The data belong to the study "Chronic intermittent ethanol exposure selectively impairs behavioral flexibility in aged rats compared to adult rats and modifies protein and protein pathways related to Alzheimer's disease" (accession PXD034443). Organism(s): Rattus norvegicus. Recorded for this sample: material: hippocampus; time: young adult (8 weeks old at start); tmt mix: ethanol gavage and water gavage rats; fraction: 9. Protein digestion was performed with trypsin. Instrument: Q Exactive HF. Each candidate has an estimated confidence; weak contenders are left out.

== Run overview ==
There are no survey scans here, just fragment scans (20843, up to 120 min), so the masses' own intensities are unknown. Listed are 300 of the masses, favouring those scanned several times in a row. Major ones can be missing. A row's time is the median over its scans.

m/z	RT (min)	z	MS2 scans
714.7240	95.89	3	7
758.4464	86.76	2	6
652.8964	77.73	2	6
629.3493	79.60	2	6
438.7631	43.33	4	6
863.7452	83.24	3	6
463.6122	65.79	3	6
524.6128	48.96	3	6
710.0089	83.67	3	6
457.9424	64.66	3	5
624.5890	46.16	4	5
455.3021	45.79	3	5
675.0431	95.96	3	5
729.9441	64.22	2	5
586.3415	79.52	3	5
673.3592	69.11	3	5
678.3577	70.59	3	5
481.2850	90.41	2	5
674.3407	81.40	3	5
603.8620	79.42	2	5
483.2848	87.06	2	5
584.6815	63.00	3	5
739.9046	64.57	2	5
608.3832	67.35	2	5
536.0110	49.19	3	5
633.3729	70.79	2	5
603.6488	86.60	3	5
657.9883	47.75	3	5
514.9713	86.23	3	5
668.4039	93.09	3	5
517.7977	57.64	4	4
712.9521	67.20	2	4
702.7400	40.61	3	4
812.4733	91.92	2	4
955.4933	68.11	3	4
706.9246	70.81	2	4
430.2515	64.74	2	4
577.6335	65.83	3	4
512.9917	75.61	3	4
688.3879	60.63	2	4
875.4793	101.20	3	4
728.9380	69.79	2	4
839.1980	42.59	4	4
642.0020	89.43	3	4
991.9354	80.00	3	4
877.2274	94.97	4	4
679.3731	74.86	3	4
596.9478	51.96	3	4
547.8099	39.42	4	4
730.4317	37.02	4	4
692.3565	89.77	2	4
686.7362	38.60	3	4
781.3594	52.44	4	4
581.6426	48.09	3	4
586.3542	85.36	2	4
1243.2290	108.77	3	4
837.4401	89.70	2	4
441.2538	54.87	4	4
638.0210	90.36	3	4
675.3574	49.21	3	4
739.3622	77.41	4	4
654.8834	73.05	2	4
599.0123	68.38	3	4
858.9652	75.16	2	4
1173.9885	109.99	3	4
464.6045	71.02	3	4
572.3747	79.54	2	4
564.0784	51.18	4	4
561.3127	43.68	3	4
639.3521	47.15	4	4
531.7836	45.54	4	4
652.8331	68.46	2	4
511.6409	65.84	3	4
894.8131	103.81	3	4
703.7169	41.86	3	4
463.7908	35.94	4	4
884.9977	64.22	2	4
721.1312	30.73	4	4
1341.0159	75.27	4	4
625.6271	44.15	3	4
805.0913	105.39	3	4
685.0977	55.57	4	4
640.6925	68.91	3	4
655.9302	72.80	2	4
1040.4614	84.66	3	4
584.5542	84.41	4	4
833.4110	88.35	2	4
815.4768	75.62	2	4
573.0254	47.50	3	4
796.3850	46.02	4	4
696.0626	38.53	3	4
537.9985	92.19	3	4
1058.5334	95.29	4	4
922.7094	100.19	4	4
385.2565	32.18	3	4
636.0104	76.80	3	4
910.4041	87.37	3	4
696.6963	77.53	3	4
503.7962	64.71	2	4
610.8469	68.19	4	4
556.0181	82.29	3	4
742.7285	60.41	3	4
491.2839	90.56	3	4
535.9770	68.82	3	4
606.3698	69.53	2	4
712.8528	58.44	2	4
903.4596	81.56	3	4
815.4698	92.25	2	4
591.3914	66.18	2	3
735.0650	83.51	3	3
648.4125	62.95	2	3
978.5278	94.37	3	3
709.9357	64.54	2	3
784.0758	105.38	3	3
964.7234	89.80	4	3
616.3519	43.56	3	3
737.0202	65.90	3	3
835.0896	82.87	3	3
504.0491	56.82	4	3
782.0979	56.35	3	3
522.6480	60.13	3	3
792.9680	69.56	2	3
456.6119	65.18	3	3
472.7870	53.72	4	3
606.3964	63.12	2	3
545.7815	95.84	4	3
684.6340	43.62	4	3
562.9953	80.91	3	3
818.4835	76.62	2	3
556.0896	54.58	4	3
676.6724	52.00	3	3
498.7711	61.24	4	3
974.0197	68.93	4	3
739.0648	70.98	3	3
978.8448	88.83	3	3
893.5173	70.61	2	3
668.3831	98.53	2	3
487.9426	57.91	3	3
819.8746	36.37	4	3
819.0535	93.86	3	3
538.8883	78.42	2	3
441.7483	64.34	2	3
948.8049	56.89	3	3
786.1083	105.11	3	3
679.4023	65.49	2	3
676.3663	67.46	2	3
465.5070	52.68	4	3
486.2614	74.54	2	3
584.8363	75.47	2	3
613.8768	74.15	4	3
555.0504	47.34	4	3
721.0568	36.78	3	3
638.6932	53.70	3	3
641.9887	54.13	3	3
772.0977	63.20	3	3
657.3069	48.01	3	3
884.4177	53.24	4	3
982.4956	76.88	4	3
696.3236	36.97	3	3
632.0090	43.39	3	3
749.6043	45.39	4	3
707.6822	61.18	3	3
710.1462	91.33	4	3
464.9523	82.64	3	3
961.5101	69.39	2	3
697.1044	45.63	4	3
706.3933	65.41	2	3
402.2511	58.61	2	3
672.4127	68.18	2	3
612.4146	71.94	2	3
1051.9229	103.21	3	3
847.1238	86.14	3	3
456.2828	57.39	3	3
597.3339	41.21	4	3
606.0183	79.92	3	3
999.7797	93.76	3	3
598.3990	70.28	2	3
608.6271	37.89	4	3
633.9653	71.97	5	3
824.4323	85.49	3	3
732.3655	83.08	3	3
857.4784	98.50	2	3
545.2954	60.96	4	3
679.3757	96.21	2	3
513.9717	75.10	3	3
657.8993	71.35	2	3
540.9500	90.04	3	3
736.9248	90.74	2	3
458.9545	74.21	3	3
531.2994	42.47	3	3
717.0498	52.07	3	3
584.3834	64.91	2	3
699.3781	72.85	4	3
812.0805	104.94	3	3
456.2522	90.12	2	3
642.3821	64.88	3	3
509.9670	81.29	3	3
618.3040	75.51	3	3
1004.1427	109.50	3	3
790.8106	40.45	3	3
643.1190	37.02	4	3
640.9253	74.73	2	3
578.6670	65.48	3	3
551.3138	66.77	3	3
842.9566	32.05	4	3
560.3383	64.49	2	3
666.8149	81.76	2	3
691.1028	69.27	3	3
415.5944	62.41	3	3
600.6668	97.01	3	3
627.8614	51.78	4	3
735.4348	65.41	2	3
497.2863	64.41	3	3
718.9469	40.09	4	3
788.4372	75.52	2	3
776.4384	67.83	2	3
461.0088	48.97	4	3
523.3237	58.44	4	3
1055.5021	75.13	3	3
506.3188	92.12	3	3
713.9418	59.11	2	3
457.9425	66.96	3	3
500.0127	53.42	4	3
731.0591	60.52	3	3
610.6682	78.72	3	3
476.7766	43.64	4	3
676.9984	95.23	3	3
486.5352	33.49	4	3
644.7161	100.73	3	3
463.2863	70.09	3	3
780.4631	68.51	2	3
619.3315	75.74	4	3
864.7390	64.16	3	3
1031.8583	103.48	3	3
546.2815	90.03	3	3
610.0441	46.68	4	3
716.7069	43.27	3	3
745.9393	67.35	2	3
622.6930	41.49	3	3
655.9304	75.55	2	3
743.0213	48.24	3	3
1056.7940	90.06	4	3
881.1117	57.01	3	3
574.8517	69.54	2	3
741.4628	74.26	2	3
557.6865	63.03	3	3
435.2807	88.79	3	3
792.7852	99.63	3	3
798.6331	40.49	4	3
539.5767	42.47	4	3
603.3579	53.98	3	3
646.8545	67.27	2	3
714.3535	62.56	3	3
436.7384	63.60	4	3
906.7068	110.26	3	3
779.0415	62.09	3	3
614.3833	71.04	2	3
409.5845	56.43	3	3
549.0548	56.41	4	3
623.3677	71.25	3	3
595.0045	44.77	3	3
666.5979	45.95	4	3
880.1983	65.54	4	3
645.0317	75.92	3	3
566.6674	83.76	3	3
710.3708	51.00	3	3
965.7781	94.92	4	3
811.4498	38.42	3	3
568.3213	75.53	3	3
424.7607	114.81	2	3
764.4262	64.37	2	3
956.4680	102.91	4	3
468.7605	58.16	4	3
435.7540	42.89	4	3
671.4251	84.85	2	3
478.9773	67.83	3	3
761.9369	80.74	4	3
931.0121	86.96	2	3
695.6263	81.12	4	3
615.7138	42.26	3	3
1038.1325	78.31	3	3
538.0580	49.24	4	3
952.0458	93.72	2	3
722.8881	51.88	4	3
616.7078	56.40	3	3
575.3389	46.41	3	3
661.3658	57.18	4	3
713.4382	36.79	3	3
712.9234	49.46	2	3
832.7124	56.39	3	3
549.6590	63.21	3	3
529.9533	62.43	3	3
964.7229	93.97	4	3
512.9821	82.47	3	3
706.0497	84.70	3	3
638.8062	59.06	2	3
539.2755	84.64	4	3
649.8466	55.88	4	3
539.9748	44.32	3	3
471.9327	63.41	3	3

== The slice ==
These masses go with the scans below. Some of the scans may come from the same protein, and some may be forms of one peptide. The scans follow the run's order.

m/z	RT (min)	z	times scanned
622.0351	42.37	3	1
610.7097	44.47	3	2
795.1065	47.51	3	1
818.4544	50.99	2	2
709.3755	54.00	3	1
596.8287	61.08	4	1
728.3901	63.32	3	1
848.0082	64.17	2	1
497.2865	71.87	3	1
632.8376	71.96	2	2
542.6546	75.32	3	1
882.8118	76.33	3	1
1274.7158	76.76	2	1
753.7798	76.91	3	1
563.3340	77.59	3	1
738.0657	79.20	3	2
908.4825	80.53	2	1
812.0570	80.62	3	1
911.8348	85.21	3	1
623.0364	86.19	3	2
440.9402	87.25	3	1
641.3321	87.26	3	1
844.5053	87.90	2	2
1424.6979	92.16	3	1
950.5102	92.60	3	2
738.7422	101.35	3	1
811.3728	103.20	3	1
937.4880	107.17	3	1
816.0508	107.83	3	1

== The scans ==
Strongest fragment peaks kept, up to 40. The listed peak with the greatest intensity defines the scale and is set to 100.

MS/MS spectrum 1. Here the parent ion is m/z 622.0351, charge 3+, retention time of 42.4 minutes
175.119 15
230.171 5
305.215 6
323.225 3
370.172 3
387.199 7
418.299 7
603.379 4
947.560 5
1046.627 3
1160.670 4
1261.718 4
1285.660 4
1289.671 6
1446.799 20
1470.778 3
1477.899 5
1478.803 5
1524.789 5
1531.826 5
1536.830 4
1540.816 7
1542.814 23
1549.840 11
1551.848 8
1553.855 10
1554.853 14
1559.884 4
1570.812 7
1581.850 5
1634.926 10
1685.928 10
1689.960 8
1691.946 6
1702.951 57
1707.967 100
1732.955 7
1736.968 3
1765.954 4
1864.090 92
Sequence: [TMTpro]-IGQTNVQK[TMTpro]PDR, confident, 99%
From: Oxysterol-binding protein (Osbpl6, A6HMH4)
Matched peaks:
mz,ion
175.119,y1
305.215,whole tag
370.172,y3-NH3
387.199,y3
418.299,b1
603.379,b3
947.560,y5
1046.627,y6
1160.670,y7
1261.718,y8
1446.799,y10
1477.899,b8
1864.090,prec

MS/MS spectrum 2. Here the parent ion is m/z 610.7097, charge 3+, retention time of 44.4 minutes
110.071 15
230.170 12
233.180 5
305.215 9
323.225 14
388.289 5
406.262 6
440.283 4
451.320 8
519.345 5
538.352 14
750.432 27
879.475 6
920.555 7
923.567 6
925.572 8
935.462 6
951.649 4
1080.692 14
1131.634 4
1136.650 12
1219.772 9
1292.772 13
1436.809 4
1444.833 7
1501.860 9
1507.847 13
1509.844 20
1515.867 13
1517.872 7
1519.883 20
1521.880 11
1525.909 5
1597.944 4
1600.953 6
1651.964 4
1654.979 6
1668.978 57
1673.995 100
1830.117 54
Sequence: [TMTpro]-TLK[TMTpro]EPN[Deamidated]SK[TMTpro], confident, 98%
From: Isoform L of Band 4.1-like protein 1 (Epb41l1, Q9WTP0-2) (or a close relative)
Matched peaks:
mz,ion
305.215,whole tag
406.262,b1
451.320,y1
519.345,b2
538.352,y2
750.432,y4
879.475,y5
951.649,b3
1080.692,b4
1292.772,b6
1830.117,prec

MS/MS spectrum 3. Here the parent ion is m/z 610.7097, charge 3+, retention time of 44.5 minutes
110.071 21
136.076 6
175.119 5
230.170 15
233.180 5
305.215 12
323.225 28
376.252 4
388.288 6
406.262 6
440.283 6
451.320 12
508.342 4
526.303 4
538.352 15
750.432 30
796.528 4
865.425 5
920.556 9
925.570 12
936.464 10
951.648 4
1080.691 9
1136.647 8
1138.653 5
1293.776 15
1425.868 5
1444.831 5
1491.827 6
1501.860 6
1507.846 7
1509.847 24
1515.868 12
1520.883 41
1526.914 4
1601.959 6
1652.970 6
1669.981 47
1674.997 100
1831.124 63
Same precursor as scan 2 and at about the same time. Shared peaks include scan 2's b1, b3, b4, y1, y2 and y4.
Sequence: [TMTpro]-TLK[TMTpro]EPN[Deamidated]SK[TMTpro], confident, 98%
From: Isoform L of Band 4.1-like protein 1 (Epb41l1, Q9WTP0-2) (or a close relative)
Matched peaks:
mz,ion
305.215,whole tag
406.262,b1
451.320,y1
538.352,y2
750.432,y4
951.648,b3
1080.691,b4
1293.776,y6-H2O

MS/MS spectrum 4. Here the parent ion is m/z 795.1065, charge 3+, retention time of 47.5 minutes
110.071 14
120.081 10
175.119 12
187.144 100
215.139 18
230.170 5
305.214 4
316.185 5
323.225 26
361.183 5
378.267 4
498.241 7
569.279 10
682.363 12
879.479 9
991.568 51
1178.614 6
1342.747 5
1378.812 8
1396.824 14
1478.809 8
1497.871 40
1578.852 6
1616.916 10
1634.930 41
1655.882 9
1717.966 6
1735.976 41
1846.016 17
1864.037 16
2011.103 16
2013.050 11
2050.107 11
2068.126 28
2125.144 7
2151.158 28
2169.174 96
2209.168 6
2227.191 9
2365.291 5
Sequence: [TMTpro]-TITGFQTHTTPVLLAHGER, fairly confident, 90%
From: 26S proteasome non-ATPase regulatory subunit 2 (Psmd2, Q4FZT9)
Matched peaks:
mz,ion
110.071,H immonium
120.081,F immonium
175.119,y1
305.214,whole tag
361.183,y3
378.267,a1
498.241,y4
569.279,y5
682.363,y6
991.568,y9

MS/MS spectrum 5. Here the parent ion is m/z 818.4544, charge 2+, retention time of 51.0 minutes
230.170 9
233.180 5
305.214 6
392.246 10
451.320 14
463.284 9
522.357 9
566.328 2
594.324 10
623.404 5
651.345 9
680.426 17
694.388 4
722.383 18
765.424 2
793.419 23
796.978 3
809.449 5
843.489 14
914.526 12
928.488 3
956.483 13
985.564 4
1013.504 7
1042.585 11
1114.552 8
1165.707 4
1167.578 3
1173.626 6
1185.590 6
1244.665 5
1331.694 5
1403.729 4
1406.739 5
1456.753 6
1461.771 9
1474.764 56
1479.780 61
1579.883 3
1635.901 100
Sequence: [TMTpro]-SAMGAAYGTAK[TMTpro], confident, 99%
From: V-type proton ATPase 16 kDa proteolipid subunit c (Atp6v0c, P63081)
Matched peaks:
mz,ion
305.214,whole tag
392.246,b1
451.320,y1
463.284,b2
522.357,y2
566.328,a3
594.324,b3
623.404,y3
651.345,b4
680.426,y4
694.388,a5
722.383,b5
765.424,a6
793.419,b6
809.449,prec-H2O 2+
843.489,y5
914.526,y6
928.488,a7
956.483,b7
985.564,y7
1013.504,b8
1042.585,y8
1114.552,b9
1167.578,b10-H2O
1173.626,y9
1185.590,b10
1244.665,y10
1635.901,prec

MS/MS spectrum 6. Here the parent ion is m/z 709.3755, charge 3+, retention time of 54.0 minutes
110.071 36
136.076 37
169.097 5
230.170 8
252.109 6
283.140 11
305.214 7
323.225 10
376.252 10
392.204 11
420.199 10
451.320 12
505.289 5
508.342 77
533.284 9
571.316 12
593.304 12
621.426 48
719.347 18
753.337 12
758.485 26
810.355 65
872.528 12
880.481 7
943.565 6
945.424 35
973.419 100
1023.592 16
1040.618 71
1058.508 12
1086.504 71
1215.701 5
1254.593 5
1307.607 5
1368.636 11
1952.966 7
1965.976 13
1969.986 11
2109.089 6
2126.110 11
Sequence: [TMTpro]-AGC[Carbamidomethyl]C[Carbamidomethyl]GYIPANHLGK[TMTpro], confident, 99%
From: Protein arginine methyltransferase 2 (Prmt2, Q6AYB9)
Matched peaks:
mz,ion
110.071,H immonium
136.076,Y immonium
169.097,internal PA
252.109,internal NH
283.140,internal PAN
305.214,whole tag
376.252,b1
420.199,internal PANH
451.320,y1
508.342,y2
533.284,internal PANHL
593.304,b3
621.426,y3
753.337,b4
758.485,y4
810.355,b5
872.528,y5
943.565,y6
945.424,a6
973.419,b6
1023.592,y7-NH3
1040.618,y7
1058.508,a7
1086.504,b7
1254.593,b9
1368.636,b10
2126.110,prec

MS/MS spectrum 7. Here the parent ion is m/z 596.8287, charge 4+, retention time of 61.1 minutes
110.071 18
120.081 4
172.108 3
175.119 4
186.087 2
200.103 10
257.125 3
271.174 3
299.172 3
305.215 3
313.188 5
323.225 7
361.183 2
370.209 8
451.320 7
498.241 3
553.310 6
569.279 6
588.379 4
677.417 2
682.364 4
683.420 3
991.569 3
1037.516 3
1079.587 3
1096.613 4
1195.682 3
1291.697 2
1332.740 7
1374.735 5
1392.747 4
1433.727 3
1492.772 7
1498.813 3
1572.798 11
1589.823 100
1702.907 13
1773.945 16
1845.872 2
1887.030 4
Sequence: [TMTpro]-TITGFQTHTTPVLLAHGER selected as M+1, fairly confident, 85%
From: 26S proteasome non-ATPase regulatory subunit 2 (Psmd2, Q4FZT9)
Matched peaks:
mz,ion
110.071,H immonium
120.081,F immonium
175.119,y1
305.215,whole tag
361.183,y3
498.241,y4
569.279,y5
677.417,b4
682.364,y6
991.569,y9
1291.697,b9
1374.735,b10-H2O
1392.747,b10

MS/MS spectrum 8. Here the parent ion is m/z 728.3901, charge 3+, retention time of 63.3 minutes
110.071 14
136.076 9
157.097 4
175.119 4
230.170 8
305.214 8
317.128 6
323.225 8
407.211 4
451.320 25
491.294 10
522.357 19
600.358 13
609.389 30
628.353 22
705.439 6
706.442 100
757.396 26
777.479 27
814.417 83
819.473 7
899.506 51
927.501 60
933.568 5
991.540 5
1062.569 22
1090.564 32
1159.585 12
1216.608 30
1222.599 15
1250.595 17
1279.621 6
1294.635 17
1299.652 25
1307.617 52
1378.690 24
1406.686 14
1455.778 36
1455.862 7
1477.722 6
Sequence: [TMTpro]-WHEGLYC[Carbamidomethyl]GVAPSAK[TMTpro], confident, 99%
From: Oxysterol-binding protein (Osbpl6, A6HMH4)
Matched peaks:
mz,ion
110.071,H immonium
136.076,Y immonium
157.097,internal GV
305.214,whole tag
317.128,internal C[Carbamidomethyl]GV
451.320,y1
491.294,b1
522.357,y2
600.358,a2
609.389,y3
628.353,b2
706.442,y4
757.396,b3
777.479,y5
814.417,b4
899.506,a5
927.501,b5
933.568,y7
1062.569,a6
1090.564,b6
1222.599,a7
1250.595,b7
1279.621,a8
1307.617,b8
1378.690,a9
1406.686,b9
1477.722,b10

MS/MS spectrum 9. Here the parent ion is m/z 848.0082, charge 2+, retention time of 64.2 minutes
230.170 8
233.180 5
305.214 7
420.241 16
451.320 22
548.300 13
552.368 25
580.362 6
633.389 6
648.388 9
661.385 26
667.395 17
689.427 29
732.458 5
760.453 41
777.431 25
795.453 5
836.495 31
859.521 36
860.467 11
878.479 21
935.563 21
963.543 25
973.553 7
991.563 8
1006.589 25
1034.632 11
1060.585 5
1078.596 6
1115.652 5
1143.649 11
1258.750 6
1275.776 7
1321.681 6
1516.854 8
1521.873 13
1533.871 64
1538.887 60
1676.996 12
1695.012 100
Sequence: [TMTpro]-DQLVVFHTK[TMTpro], confident, 99%
From: Unconventional myosin-Id (Myo1d, Q63357)
Matched peaks:
mz,ion
305.214,whole tag
420.241,b1
451.320,y1
548.300,b2
552.368,y2
633.389,a3
661.385,b3
689.427,y3
732.458,a4
760.453,b4
836.495,y4
859.521,b5
935.563,y5
1006.589,b6
1034.632,y6
1115.652,a7
1143.649,b7
1258.750,y8-NH3
1275.776,y8
1695.012,prec

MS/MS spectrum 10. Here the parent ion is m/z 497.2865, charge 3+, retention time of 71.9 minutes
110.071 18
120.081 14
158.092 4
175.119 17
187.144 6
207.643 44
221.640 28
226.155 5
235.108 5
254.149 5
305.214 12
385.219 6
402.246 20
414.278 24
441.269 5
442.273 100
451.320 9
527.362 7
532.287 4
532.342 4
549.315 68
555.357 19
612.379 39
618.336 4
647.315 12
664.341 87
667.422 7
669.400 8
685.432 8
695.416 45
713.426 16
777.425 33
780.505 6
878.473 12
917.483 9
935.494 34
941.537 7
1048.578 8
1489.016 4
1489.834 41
Sequence: [TMTpro]-HLGTLN[Deamidated]FGGIR, confident, 99%
From: V-type proton ATPase 116 kDa subunit a 1 (Atp6v0a1, P25286)
Matched peaks:
mz,ion
110.071,H immonium
120.081,F immonium
158.092,y1-NH3
175.119,y1
221.640,b1 2+
305.214,whole tag
385.219,y4-NH3
402.246,y4
414.278,a1
442.273,b1
527.362,a2
532.287,y5-NH3
549.315,y5
555.357,b2
612.379,b3
647.315,y6-NH3
664.341,y6
685.432,a4
695.416,b4-H2O
713.426,b4
777.425,y7
878.473,y8
917.483,y9-H2O
935.494,y9
941.537,b6
1048.578,y10

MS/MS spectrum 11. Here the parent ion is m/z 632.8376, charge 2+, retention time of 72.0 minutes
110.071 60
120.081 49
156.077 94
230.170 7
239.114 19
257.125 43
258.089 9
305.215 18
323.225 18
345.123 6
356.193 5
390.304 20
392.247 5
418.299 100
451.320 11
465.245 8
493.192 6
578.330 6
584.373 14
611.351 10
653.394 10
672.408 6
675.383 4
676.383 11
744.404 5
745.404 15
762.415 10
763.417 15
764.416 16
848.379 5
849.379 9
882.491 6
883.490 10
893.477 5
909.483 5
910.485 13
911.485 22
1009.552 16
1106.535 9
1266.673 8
Sequence: [TMTpro]-LPC[Carbamidomethyl]SFVTH, confident, 99%
From: Isoform L of Band 4.1-like protein 1 (Epb41l1, Q9WTP0-2) (or a close relative)
Matched peaks:
mz,ion
110.071,H immonium
120.081,F immonium
156.077,y1
239.114,y2-H2O
257.125,y2
258.089,internal PC[Carbamidomethyl]
305.215,whole tag
345.123,internal PC[Carbamidomethyl]S
356.193,y3
390.304,a1
418.299,b1
675.383,b3
744.404,b4-H2O
762.415,b4
909.483,b5

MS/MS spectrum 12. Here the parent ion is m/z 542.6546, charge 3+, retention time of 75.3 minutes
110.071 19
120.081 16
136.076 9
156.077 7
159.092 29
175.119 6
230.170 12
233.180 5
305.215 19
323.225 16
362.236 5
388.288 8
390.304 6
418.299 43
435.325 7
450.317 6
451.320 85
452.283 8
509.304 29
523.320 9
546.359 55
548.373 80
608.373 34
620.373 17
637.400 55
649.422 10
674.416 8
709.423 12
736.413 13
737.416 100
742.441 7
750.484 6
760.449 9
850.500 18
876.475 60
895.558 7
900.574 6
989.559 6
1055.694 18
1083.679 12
Sequence: [TMTpro]-LQQSDIWK[TMTpro], confident, 99%
From: Heparan sulfate 2-O-sulfotransferase 1 (Hs2st1, G3V7N0)
Matched peaks:
mz,ion
159.092,W immonium
305.215,whole tag
390.304,a1
418.299,b1
451.320,y1
546.359,b2
620.373,y2-NH3
637.400,y2
674.416,b3
750.484,y3
876.475,b5
989.559,b6

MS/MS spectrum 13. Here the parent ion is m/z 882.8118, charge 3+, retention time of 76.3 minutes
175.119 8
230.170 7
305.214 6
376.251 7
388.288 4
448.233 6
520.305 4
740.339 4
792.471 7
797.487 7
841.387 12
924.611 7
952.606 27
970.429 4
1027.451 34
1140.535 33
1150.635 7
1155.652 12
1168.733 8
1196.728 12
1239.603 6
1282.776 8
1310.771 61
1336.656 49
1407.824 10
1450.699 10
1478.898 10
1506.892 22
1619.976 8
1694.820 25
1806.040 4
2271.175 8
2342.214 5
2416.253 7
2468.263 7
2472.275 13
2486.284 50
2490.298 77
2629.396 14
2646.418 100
Sequence: [TMTpro]-AGSK[TMTpro]PFNPVLGETYEC[Carbamidomethyl]IR, confident, 99%
From: Oxysterol-binding protein (Osbpl6, A6HMH4)
Matched peaks:
mz,ion
175.119,y1
305.214,whole tag
376.251,b1
448.233,y3
520.305,b3
740.339,y5
841.387,y6
924.611,a4
952.606,b4
970.429,y7
1027.451,y8
1140.535,y9
1168.733,a6
1196.728,b6
1239.603,y10
1282.776,a7
1310.771,b7
1336.656,y11
1407.824,b8
1450.699,y12
1478.898,a9
1506.892,b9
1619.976,b10
1694.820,y14
1806.040,b12
2271.175,y17
2342.214,b16-NH3
2646.418,prec

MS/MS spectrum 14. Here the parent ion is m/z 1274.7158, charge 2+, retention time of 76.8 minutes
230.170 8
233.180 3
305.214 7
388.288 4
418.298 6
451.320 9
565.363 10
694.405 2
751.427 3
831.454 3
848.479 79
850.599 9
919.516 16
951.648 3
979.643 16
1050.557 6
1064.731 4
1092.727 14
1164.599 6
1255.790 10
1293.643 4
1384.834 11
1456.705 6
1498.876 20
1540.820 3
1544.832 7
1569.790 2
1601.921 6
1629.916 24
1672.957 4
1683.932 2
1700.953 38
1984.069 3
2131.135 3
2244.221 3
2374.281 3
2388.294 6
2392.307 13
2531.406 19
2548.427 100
Sequence: [TMTpro]-LK[TMTpro]EIYENMAPGENK[TMTpro], confident, 99%
From: 26S proteasome non-ATPase regulatory subunit 2 (Psmd2, Q4FZT9)
Matched peaks:
mz,ion
305.214,whole tag
418.298,b1
451.320,y1
565.363,y2
694.405,y3
751.427,y4
831.454,y5-NH3
848.479,y5
850.599,b2
919.516,y6
951.648,a3
979.643,b3
1050.557,y7
1064.731,a4
1092.727,b4
1164.599,y8
1255.790,b5
1293.643,y9
1384.834,b6
1456.705,y10
1498.876,b7
1569.790,y11
1601.921,a8
1629.916,b8
1672.957,a9
1683.932,b9-NH3
1700.953,b9
1984.069,b12
2131.135,y13
2548.427,prec

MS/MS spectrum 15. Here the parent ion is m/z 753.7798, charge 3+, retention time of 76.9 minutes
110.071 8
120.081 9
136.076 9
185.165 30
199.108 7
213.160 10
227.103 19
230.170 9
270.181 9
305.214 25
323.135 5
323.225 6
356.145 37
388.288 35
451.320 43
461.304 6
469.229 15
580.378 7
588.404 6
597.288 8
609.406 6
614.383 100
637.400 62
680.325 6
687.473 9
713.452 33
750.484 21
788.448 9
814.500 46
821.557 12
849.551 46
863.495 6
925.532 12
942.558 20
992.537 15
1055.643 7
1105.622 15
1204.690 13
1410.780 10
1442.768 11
Sequence: VIGFK[TMTpro]PEEIQTVYK[TMTpro], confident, 99%
From: Unconventional myosin-Id (Myo1d, Q63357)
Matched peaks:
mz,ion
120.081,F immonium
136.076,Y immonium
185.165,a2
199.108,internal PE-CO
213.160,b2
227.103,internal PE
270.181,b3
305.214,whole tag
356.145,internal PEE
451.320,y1
469.229,internal PEEI
580.378,internal FK[TMTpro]
597.288,internal PEEIQ
614.383,y2
637.400,internal GFK[TMTpro]
713.452,y3
750.484,internal IGFK[TMTpro]
788.448,internal K[TMTpro]PEE
814.500,y4
821.557,a5
849.551,b5
925.532,y5-NH3
942.558,y5
1055.643,y6
1204.690,b8
1410.780,y9

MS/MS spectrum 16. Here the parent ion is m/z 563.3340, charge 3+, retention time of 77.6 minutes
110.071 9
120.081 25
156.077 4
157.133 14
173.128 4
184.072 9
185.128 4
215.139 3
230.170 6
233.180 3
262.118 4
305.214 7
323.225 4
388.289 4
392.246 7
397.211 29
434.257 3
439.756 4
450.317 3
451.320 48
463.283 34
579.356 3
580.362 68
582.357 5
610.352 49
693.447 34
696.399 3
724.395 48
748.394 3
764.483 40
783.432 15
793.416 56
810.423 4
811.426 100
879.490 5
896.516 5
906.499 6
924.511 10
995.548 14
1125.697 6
Sequence: [TMTpro]-SAFNSIAIEK[TMTpro], confident, 99%
From: Oxysterol-binding protein (Osbpl6, A6HMH4)
Matched peaks:
mz,ion
120.081,F immonium
157.133,internal IA-CO
185.128,internal IA
262.118,internal FN
305.214,whole tag
392.246,b1
451.320,y1
463.283,b2
580.362,y2
582.357,a3
610.352,b3
693.447,y3
696.399,a4
724.395,b4
764.483,y4
783.432,a5
793.416,b5-H2O
811.426,b5
896.516,a6
906.499,b6-H2O
924.511,b6
995.548,b7

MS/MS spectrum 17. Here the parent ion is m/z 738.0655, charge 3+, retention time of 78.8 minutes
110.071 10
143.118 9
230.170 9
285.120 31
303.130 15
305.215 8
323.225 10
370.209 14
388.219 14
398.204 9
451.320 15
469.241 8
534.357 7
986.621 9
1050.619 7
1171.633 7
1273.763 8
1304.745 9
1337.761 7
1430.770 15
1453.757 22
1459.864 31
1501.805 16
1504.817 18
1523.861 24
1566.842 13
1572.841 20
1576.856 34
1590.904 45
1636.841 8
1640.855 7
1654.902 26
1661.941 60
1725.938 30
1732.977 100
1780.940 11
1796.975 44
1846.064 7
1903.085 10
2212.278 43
Sequence: SGTGIAAMSVMRPELIM[Oxidation]K[TMTpro], fairly confident, 85%
From: V-type proton ATPase 16 kDa proteolipid subunit c (Atp6v0c, P63081)
Matched peaks:
mz,ion
285.120,b4-H2O
303.130,b4
305.215,whole tag
398.204,b5-H2O
451.320,y1
469.241,b6-H2O
534.357,y2-CH4SO
986.621,y6-CH4SO
1050.619,y6
1273.763,y8-CH4SO
1337.761,y8
1459.864,y10-CH4SO
1523.861,y10
1590.904,y11-CH4SO
1654.902,y11
1661.941,y12-CH4SO
1725.938,y12
1732.977,y13-CH4SO
1796.975,y13
1846.064,y14-CH4SO
1903.085,y15-CH4SO

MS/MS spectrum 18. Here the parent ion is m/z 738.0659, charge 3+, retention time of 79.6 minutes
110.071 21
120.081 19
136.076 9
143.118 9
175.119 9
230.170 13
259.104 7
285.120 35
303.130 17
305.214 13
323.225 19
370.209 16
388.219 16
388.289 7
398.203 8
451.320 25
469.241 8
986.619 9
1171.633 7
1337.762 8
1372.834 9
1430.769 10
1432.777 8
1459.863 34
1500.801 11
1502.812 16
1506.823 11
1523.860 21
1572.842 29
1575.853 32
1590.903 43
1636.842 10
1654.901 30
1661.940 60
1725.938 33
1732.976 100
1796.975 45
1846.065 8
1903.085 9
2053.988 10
The same precursor as scan 17. The peaks in common include scan 17's b4, y1, y8, y10, y11, y12 and y13.
Sequence: SGTGIAAMSVMRPELIM[Oxidation]K[TMTpro], leaning, 65%; or SGTGIAAMSVM[Oxidation]RPELIMK[TMTpro], doubtful, 20%
Same sequence; the site is what is uncertain.
From: V-type proton ATPase 16 kDa proteolipid subunit c (Atp6v0c, P63081)
Matched peaks for the leading candidate:
mz,ion
285.120,b4-H2O
303.130,b4
305.214,whole tag
398.203,b5-H2O
451.320,y1
469.241,b6-H2O
986.619,y6-CH4SO
1337.762,y8
1372.834,y9-CH4SO
1459.863,y10-CH4SO
1506.823,y10-NH3
1523.860,y10
1590.903,y11-CH4SO
1654.901,y11
1661.940,y12-CH4SO
1725.938,y12
1732.976,y13-CH4SO
1796.975,y13
1846.065,y14-CH4SO
1903.085,y15-CH4SO

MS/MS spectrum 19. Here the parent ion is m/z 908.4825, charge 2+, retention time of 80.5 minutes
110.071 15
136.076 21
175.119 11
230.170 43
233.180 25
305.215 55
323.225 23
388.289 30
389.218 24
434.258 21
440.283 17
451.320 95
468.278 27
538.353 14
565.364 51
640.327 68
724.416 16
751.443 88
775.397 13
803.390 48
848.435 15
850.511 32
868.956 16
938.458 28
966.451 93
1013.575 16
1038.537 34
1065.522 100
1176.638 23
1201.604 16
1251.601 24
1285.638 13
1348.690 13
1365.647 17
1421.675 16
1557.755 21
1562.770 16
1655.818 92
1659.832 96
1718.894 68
Sequence: [TMTpro]-YGDYYVWNK[TMTpro], confident, 99%
From: Oxysterol-binding protein (Osbpl6, A6HMH4)
Matched peaks:
mz,ion
136.076,Y immonium
305.215,whole tag
440.283,a1
451.320,y1
468.278,b1
565.364,y2
640.327,b3
751.443,y3
775.397,a4
803.390,b4
850.511,y4
938.458,a5
966.451,b5
1013.575,y5
1065.522,b6
1176.638,y6
1251.601,b7
1348.690,y8
1365.647,b8

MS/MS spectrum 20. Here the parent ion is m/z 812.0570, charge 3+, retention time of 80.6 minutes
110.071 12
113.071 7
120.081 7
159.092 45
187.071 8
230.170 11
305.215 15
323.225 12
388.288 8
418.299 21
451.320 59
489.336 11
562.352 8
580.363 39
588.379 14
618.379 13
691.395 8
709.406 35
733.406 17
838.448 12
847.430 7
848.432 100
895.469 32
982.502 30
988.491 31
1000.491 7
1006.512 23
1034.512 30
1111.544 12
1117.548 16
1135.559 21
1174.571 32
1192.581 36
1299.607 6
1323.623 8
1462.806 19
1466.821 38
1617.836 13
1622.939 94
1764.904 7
Sequence: [TMTpro]-LAEDDWTGMESGEEEK[TMTpro], confident, 99%
From: Snurportin-1 (Snupn, Q68FP5)
Matched peaks:
mz,ion
159.092,W immonium
187.071,internal GE
305.215,whole tag
418.299,b1
451.320,y1
489.336,b2
562.352,y2-H2O
580.363,y2
618.379,b3
691.395,y3-H2O
709.406,y3
733.406,b4
838.448,y4
848.432,b5
895.469,y5
982.502,y6
1006.512,a6
1034.512,b6
1111.544,y7
1117.548,b7-H2O
1135.559,b7
1174.571,b8-H2O
1192.581,b8
1299.607,y9
1323.623,b9

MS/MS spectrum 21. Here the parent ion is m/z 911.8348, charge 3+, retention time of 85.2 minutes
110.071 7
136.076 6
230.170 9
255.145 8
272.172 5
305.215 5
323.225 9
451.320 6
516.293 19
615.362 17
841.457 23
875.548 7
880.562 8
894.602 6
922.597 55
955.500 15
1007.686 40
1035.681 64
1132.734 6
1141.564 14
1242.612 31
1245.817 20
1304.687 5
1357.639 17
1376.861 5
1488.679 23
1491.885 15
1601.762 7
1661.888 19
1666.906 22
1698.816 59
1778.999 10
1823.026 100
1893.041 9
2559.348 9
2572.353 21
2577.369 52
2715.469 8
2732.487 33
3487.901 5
Sequence: [TMTpro]-K[TMTpro]ANIPIMDTGENPEVPFPR, confident, 99%
From: V-type proton ATPase 116 kDa subunit a 1 (Atp6v0a1, P25286)
Matched peaks:
mz,ion
255.145,y2-NH3
272.172,y2
305.215,whole tag
516.293,y4
615.362,y5
841.457,y7
894.602,a3
922.597,b3
955.500,y8
1007.686,a4
1035.681,b4
1132.734,b5
1141.564,y10
1242.612,y11
1245.817,b6
1357.639,y12
1376.861,b7
1488.679,y13
1491.885,b8
1601.762,y14
1698.816,y15
1778.999,b11
1893.041,b12

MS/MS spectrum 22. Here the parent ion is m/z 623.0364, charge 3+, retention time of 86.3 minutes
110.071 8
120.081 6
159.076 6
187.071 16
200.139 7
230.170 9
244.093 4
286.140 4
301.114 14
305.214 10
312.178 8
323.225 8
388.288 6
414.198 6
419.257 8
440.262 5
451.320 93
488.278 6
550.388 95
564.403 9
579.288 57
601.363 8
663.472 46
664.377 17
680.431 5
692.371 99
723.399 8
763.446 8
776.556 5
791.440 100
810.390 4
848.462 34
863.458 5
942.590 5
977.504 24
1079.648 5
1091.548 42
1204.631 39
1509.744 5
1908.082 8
Sequence: [TMTpro]-NC[Carbamidomethyl]LVGENLLVK[TMTpro], confident, 99%
From: BDNF/NT-3 growth factors receptor (Ntrk2, Q63604)
Matched peaks:
mz,ion
159.076,internal GE-CO
187.071,internal GE
244.093,internal EN
286.140,internal VGE
301.114,internal GEN
305.214,whole tag
414.198,internal GENL
419.257,b1
451.320,y1
550.388,y2
579.288,b2
663.472,y3
664.377,a3
692.371,b3
763.446,a4
776.556,y4
791.440,b4
848.462,b5
977.504,b6
1091.548,b7
1204.631,b8

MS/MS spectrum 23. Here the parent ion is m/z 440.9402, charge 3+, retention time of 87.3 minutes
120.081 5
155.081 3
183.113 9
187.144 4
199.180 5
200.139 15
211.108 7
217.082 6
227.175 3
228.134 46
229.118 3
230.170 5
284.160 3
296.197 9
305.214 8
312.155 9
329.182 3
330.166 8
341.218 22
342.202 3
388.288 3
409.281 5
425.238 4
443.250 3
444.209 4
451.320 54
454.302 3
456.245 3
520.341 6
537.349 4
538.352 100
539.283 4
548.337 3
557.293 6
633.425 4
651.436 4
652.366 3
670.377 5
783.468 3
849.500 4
Sequence: LNILDTLSK[TMTpro], confident, 99%
From: 26S proteasome non-ATPase regulatory subunit 2 (Psmd2, Q4FZT9)
Matched peaks:
mz,ion
199.180,internal IL-CO
200.139,a2
211.108,b2-NH3
217.082,internal DT
227.175,internal IL
228.134,b2
229.118,internal LD
305.214,whole tag
312.155,internal LDT-H2O
330.166,internal LDT
341.218,b3
342.202,internal ILD
443.250,internal ILDT
451.320,y1
454.302,b4
456.245,internal NILD
520.341,y2-H2O
538.352,y2
633.425,y3-H2O
651.436,y3
652.366,b6-H2O
670.377,b6
783.468,b7
849.500,y5-H2O

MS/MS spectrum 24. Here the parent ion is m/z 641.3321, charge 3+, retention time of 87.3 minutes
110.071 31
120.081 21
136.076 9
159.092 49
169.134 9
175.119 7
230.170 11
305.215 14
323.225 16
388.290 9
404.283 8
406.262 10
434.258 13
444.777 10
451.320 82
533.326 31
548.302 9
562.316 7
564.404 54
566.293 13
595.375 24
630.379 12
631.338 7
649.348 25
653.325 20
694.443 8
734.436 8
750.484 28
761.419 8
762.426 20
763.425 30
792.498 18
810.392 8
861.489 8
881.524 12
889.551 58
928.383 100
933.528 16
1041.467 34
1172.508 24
Sequence: [TMTpro]-TC[Carbamidomethyl]SC[Carbamidomethyl]DIMWLK[TMTpro], confident, 99%
From: BDNF/NT-3 growth factors receptor (Ntrk2, Q63604)
Matched peaks:
mz,ion
159.092,W immonium
305.215,whole tag
406.262,b1
451.320,y1
564.404,y2
566.293,b2
653.325,b3
750.484,y3
881.524,y4
928.383,b5
1041.467,b6
1172.508,b7

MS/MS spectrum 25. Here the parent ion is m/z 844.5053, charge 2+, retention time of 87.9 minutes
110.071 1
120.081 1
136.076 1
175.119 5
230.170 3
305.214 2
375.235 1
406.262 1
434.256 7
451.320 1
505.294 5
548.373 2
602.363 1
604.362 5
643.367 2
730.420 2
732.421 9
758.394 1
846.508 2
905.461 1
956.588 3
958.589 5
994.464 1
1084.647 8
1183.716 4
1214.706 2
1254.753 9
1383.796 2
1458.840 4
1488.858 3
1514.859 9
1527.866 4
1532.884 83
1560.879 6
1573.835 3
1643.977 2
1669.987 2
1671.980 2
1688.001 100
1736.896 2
Sequence: [TMTpro]-Q[Deamidated]AVQILQQVTVR, confident, 99%
From: Endophilin-A1 (Sh3gl2, O35179)
Matched peaks:
mz,ion
175.119,y1
305.214,whole tag
375.235,y3
406.262,a1
434.256,b1
505.294,b2
602.363,y5
604.362,b3
730.420,y6
732.421,b4
956.588,y8
958.589,b6
1084.647,y9
1183.716,y10
1214.706,b8
1254.753,y11
1688.001,prec

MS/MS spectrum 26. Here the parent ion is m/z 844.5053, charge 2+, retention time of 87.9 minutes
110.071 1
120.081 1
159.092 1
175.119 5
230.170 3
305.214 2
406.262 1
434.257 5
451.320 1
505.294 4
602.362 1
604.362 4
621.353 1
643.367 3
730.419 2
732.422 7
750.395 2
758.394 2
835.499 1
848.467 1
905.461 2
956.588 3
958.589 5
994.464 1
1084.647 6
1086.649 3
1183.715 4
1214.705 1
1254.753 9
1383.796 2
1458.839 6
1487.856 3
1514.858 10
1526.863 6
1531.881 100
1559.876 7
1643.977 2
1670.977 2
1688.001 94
Same precursor as scan 25 and at about the same time. The peaks in common include that scan's b8, y1, y5, y6, y8, y9, y10 and y11.
Sequence: [TMTpro]-Q[Deamidated]AVQILQQVTVR, confident, 99%
From: Endophilin-A1 (Sh3gl2, O35179)
Matched peaks:
mz,ion
175.119,y1
305.214,whole tag
406.262,a1
434.257,b1
505.294,b2
602.362,y5
604.362,b3
730.419,y6
732.422,b4
835.499,prec-H2O 2+
956.588,y8
958.589,b6
1084.647,y9
1086.649,b7
1183.715,y10
1214.705,b8
1254.753,y11
1688.001,prec

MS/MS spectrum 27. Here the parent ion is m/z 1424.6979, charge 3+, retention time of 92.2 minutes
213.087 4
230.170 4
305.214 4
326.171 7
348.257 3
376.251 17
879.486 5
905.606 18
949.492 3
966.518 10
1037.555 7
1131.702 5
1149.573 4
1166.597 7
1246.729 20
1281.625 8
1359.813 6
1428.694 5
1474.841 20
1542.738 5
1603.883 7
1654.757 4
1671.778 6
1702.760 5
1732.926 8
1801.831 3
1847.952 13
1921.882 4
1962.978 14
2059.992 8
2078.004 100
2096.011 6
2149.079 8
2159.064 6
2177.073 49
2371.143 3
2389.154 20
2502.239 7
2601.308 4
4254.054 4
Sequence: [TMTpro]-APK[TMTpro]PEDIDEEDDDVPDLVENFDEASK[TMTpro]NEAN, confident, 99%
From: Transcription factor BTF3 (Btf3l4, A0ABK0LKW9)
Matched peaks:
mz,ion
213.087,internal PD
305.214,whole tag
326.171,internal PDL
348.257,a1
376.251,b1
879.486,y5
905.606,b3
949.492,y6-NH3
966.518,y6
1037.555,y7
1131.702,b5
1149.573,y8-NH3
1166.597,y8
1246.729,b6
1281.625,y9
1359.813,b7
1428.694,y10
1474.841,b8
1542.738,y11
1603.883,b9
1654.757,y12-NH3
1671.778,y12
1732.926,b10
1847.952,b11
1962.978,b12
2059.992,b13-H2O
2078.004,b13
2096.011,y16
2149.079,a14
2159.064,b14-H2O
2177.073,b14
2371.143,b16-H2O
2389.154,b16
2502.239,b17
2601.308,b18

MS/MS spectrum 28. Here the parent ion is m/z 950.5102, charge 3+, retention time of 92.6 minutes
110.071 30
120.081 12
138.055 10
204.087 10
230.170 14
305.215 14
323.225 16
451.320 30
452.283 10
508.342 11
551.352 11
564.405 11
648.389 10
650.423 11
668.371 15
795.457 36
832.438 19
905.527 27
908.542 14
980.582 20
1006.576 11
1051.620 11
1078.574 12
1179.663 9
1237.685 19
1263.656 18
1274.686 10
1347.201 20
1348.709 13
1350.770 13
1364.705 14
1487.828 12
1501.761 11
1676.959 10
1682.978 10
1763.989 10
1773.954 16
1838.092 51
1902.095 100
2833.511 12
Sequence: [TMTpro]-TELFIAAEGIHTGQFVYC[Carbamidomethyl]GK[TMTpro], fairly confident, 90%
From: Large ribosomal subunit protein uL2 (Rpl8, P62919)
Matched peaks:
mz,ion
110.071,H immonium
120.081,F immonium
305.215,whole tag
451.320,y1
508.342,y2
648.389,b3
668.371,y3
795.457,b4
908.542,b5
1179.663,b8

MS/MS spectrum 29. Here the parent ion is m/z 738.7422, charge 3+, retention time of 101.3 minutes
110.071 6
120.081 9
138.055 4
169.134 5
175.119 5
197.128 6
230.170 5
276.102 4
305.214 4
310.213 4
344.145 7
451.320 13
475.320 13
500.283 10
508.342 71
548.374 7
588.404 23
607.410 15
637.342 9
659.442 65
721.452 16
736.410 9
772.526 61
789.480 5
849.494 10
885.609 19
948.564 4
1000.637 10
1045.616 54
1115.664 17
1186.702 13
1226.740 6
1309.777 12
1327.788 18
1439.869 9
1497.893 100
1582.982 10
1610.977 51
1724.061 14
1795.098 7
Sequence: [TMTpro]-GIIAILDDAC[Carbamidomethyl]M[Oxidation]NVGK[TMTpro], confident, 99%
From: Unconventional myosin-Id (Myo1d, Q63357)
Matched peaks:
mz,ion
305.214,whole tag
344.145,internal LDD
451.320,y1
475.320,b2
508.342,y2
588.404,b3
607.410,y3
659.442,b4
721.452,y4
772.526,b5
885.609,b6
1000.637,b7
1115.664,b8
1186.702,b9

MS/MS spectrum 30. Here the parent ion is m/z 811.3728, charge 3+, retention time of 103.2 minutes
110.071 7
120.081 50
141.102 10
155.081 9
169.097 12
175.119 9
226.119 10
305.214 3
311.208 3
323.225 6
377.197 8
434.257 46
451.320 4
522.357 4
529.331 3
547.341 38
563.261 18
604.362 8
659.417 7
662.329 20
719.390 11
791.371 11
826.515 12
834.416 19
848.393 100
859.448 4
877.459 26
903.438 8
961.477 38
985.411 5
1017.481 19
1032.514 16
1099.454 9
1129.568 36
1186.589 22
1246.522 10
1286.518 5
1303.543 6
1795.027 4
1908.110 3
Sequence: [TMTpro]-ELGDDC[Trioxidation]NFGPALGEVGEAMR, fairly confident, 90%
From: Endophilin-A1 (Sh3gl2, O35179)
Matched peaks:
mz,ion
120.081,F immonium
141.102,internal PA-CO
155.081,internal GP
169.097,internal PA
175.119,y1
226.119,internal GPA
305.214,whole tag
377.197,y3
434.257,b1
529.331,b2-H2O
547.341,b2
563.261,y5
604.362,b3
662.329,y6
719.390,b4
791.371,y7
834.416,b5
848.393,y8
961.477,y9
985.411,b6
1032.514,y10
1099.454,b7
1129.568,y11
1186.589,y12
1246.522,b8
1286.518,b9-NH3
1303.543,b9

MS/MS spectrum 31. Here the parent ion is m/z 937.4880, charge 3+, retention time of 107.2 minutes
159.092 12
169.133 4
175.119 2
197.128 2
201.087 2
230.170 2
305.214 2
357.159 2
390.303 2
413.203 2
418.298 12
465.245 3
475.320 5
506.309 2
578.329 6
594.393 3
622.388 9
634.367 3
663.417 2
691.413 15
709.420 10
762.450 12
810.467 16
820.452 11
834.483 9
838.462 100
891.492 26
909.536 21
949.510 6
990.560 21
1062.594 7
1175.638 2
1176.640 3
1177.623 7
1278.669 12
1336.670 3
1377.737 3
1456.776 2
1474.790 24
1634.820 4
Sequence: [TMTpro]-C[Carbamidomethyl]LIAEVWC[Carbamidomethyl]PVTDLDSIQFALR, confident, 99%
From: V-type proton ATPase 116 kDa subunit a 1 (Atp6v0a1, P25286)
Matched peaks:
mz,ion
159.092,W immonium
169.133,internal PV-CO
175.119,y1
197.128,internal PV
201.087,internal AE
305.214,whole tag
357.159,internal C[Carbamidomethyl]PV
413.203,internal PVTD
465.245,b1
506.309,y4
578.329,b2
634.367,y5
663.417,a3
691.413,b3
762.450,b4
834.483,y7
891.492,b5
949.510,y8
990.560,b6
1062.594,y9
1176.640,b7
1177.623,y10
1278.669,y11
1336.670,b8
1377.737,y12
1456.776,y13-H2O
1474.790,y13
1634.820,y14

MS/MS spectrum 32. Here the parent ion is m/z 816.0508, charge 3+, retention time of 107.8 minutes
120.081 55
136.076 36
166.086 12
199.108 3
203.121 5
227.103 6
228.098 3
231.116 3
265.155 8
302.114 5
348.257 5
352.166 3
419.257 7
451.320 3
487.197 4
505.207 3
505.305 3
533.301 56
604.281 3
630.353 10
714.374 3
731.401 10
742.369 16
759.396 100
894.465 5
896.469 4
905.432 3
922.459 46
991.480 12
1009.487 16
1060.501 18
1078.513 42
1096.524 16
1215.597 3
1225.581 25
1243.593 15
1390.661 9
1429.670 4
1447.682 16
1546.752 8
Sequence: [TMTpro]-NNPEYSSFFGVMGASSAMVF, confident, 99%
From: V-type proton ATPase 16 kDa proteolipid subunit c (Atp6v0c, P63081)
Matched peaks:
mz,ion
120.081,F immonium
136.076,Y immonium
166.086,y1
199.108,internal PE-CO
203.121,internal VM-CO
227.103,internal PE
231.116,internal VM
265.155,y2
352.166,internal FFG
419.257,b1
505.305,a2
533.301,b2
630.353,b3
731.401,a4
742.369,b4-NH3
759.396,b4
894.465,a5
905.432,b5-NH3
922.459,b5
991.480,b6-H2O
1009.487,b6
1078.513,b7-H2O
1096.524,b7
1215.597,a8
1225.581,b8-H2O
1243.593,b8
1390.661,b9
1429.670,b10-H2O
1447.682,b10
1546.752,b11

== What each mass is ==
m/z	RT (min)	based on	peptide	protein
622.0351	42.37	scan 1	[TMTpro]-IGQTNVQK[TMTpro]PDR	Osbpl6
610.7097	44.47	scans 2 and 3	[TMTpro]-TLK[TMTpro]EPN[Deamidated]SK[TMTpro]	Epb41l1 (or a close relative)
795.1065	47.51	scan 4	[TMTpro]-TITGFQTHTTPVLLAHGER	Psmd2
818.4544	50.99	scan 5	[TMTpro]-SAMGAAYGTAK[TMTpro]	Atp6v0c
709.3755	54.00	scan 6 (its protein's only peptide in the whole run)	[TMTpro]-AGC[Carbamidomethyl]C[Carbamidomethyl]GYIPANHLGK[TMTpro]	Prmt2 (rests on one peptide)
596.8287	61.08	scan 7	[TMTpro]-TITGFQTHTTPVLLAHGER selected as M+1	Psmd2
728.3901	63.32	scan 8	[TMTpro]-WHEGLYC[Carbamidomethyl]GVAPSAK[TMTpro]	Osbpl6
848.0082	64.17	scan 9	[TMTpro]-DQLVVFHTK[TMTpro]	Myo1d
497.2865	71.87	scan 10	[TMTpro]-HLGTLN[Deamidated]FGGIR	Atp6v0a1
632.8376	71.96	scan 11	[TMTpro]-LPC[Carbamidomethyl]SFVTH	Epb41l1 (or a close relative)
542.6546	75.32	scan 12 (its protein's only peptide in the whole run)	[TMTpro]-LQQSDIWK[TMTpro]	Hs2st1 (rests on one peptide)
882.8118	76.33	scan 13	[TMTpro]-AGSK[TMTpro]PFNPVLGETYEC[Carbamidomethyl]IR	Osbpl6
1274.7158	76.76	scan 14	[TMTpro]-LK[TMTpro]EIYENMAPGENK[TMTpro]	Psmd2
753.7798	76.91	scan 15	VIGFK[TMTpro]PEEIQTVYK[TMTpro]	Myo1d
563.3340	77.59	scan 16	[TMTpro]-SAFNSIAIEK[TMTpro]	Osbpl6
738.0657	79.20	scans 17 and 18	SGTGIAAMSVMRPELIM[Oxidation]K[TMTpro]	Atp6v0c
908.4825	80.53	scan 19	[TMTpro]-YGDYYVWNK[TMTpro]	Osbpl6
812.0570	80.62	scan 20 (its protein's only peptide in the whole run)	[TMTpro]-LAEDDWTGMESGEEEK[TMTpro]	Snupn (rests on one peptide)
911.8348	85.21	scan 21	[TMTpro]-K[TMTpro]ANIPIMDTGENPEVPFPR	Atp6v0a1
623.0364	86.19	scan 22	[TMTpro]-NC[Carbamidomethyl]LVGENLLVK[TMTpro]	Ntrk2
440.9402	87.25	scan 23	LNILDTLSK[TMTpro]	Psmd2
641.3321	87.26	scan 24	[TMTpro]-TC[Carbamidomethyl]SC[Carbamidomethyl]DIMWLK[TMTpro]	Ntrk2
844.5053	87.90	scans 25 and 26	[TMTpro]-Q[Deamidated]AVQILQQVTVR	Sh3gl2
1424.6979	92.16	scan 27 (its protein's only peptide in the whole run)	[TMTpro]-APK[TMTpro]PEDIDEEDDDVPDLVENFDEASK[TMTpro]NEAN	Btf3l4 (rests on one peptide)
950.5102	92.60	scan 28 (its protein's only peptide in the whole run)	[TMTpro]-TELFIAAEGIHTGQFVYC[Carbamidomethyl]GK[TMTpro]	Rpl8 (rests on one peptide)
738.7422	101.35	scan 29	[TMTpro]-GIIAILDDAC[Carbamidomethyl]M[Oxidation]NVGK[TMTpro]	Myo1d
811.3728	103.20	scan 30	[TMTpro]-ELGDDC[Trioxidation]NFGPALGEVGEAMR	Sh3gl2
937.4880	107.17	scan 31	[TMTpro]-C[Carbamidomethyl]LIAEVWC[Carbamidomethyl]PVTDLDSIQFALR	Atp6v0a1
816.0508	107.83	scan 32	[TMTpro]-NNPEYSSFFGVMGASSAMVF	Atp6v0c

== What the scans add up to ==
- Scans 1, 8, 13, 16 and 19: 5 peptides of Oxysterol-binding protein (Osbpl6, A6HMH4). These scans cover residues 78-88, 391-400, 643-660, 720-728 and 797-810 of its 984 residues.
- Scans 2, 3 and 11: 2 peptides of Isoform L of Band 4.1-like protein 1 (Epb41l1, Q9WTP0-2). These scans cover residues 205-212 and 517-524 of its 1551 residues. Each could also come from a close relative.
- Scans 4, 7, 14 and 23: 3 peptides of 26S proteasome non-ATPase regulatory subunit 2 (Psmd2, Q4FZT9). These scans cover residues 106-119, 704-712 and 861-879 of its 908 residues.
- Scans 5, 17, 18 and 32: 3 peptides of V-type proton ATPase 16 kDa proteolipid subunit c (Atp6v0c, P63081). These scans cover residues 6-54 of its 155 residues.
- Scans 9, 15 and 29: 3 peptides of Unconventional myosin-Id (Myo1d, Q63357). These scans cover residues 256-269, 451-465 and 914-922 of its 1006 residues.
- Scans 10, 21 and 31: 3 peptides of V-type proton ATPase 116 kDa subunit a 1 (Atp6v0a1, P25286). These scans cover residues 74-92, 318-338 and 668-678 of its 838 residues.
- Scans 22 and 24: 2 peptides of BDNF/NT-3 growth factors receptor (Ntrk2, Q63604). These scans cover residues 151-160 and 680-690 of its 821 residues.
- Scans 25, 26 and 30: 2 peptides of Endophilin-A1 (Sh3gl2, O35179). These scans cover residues 103-122 and 228-239 of its 352 residues.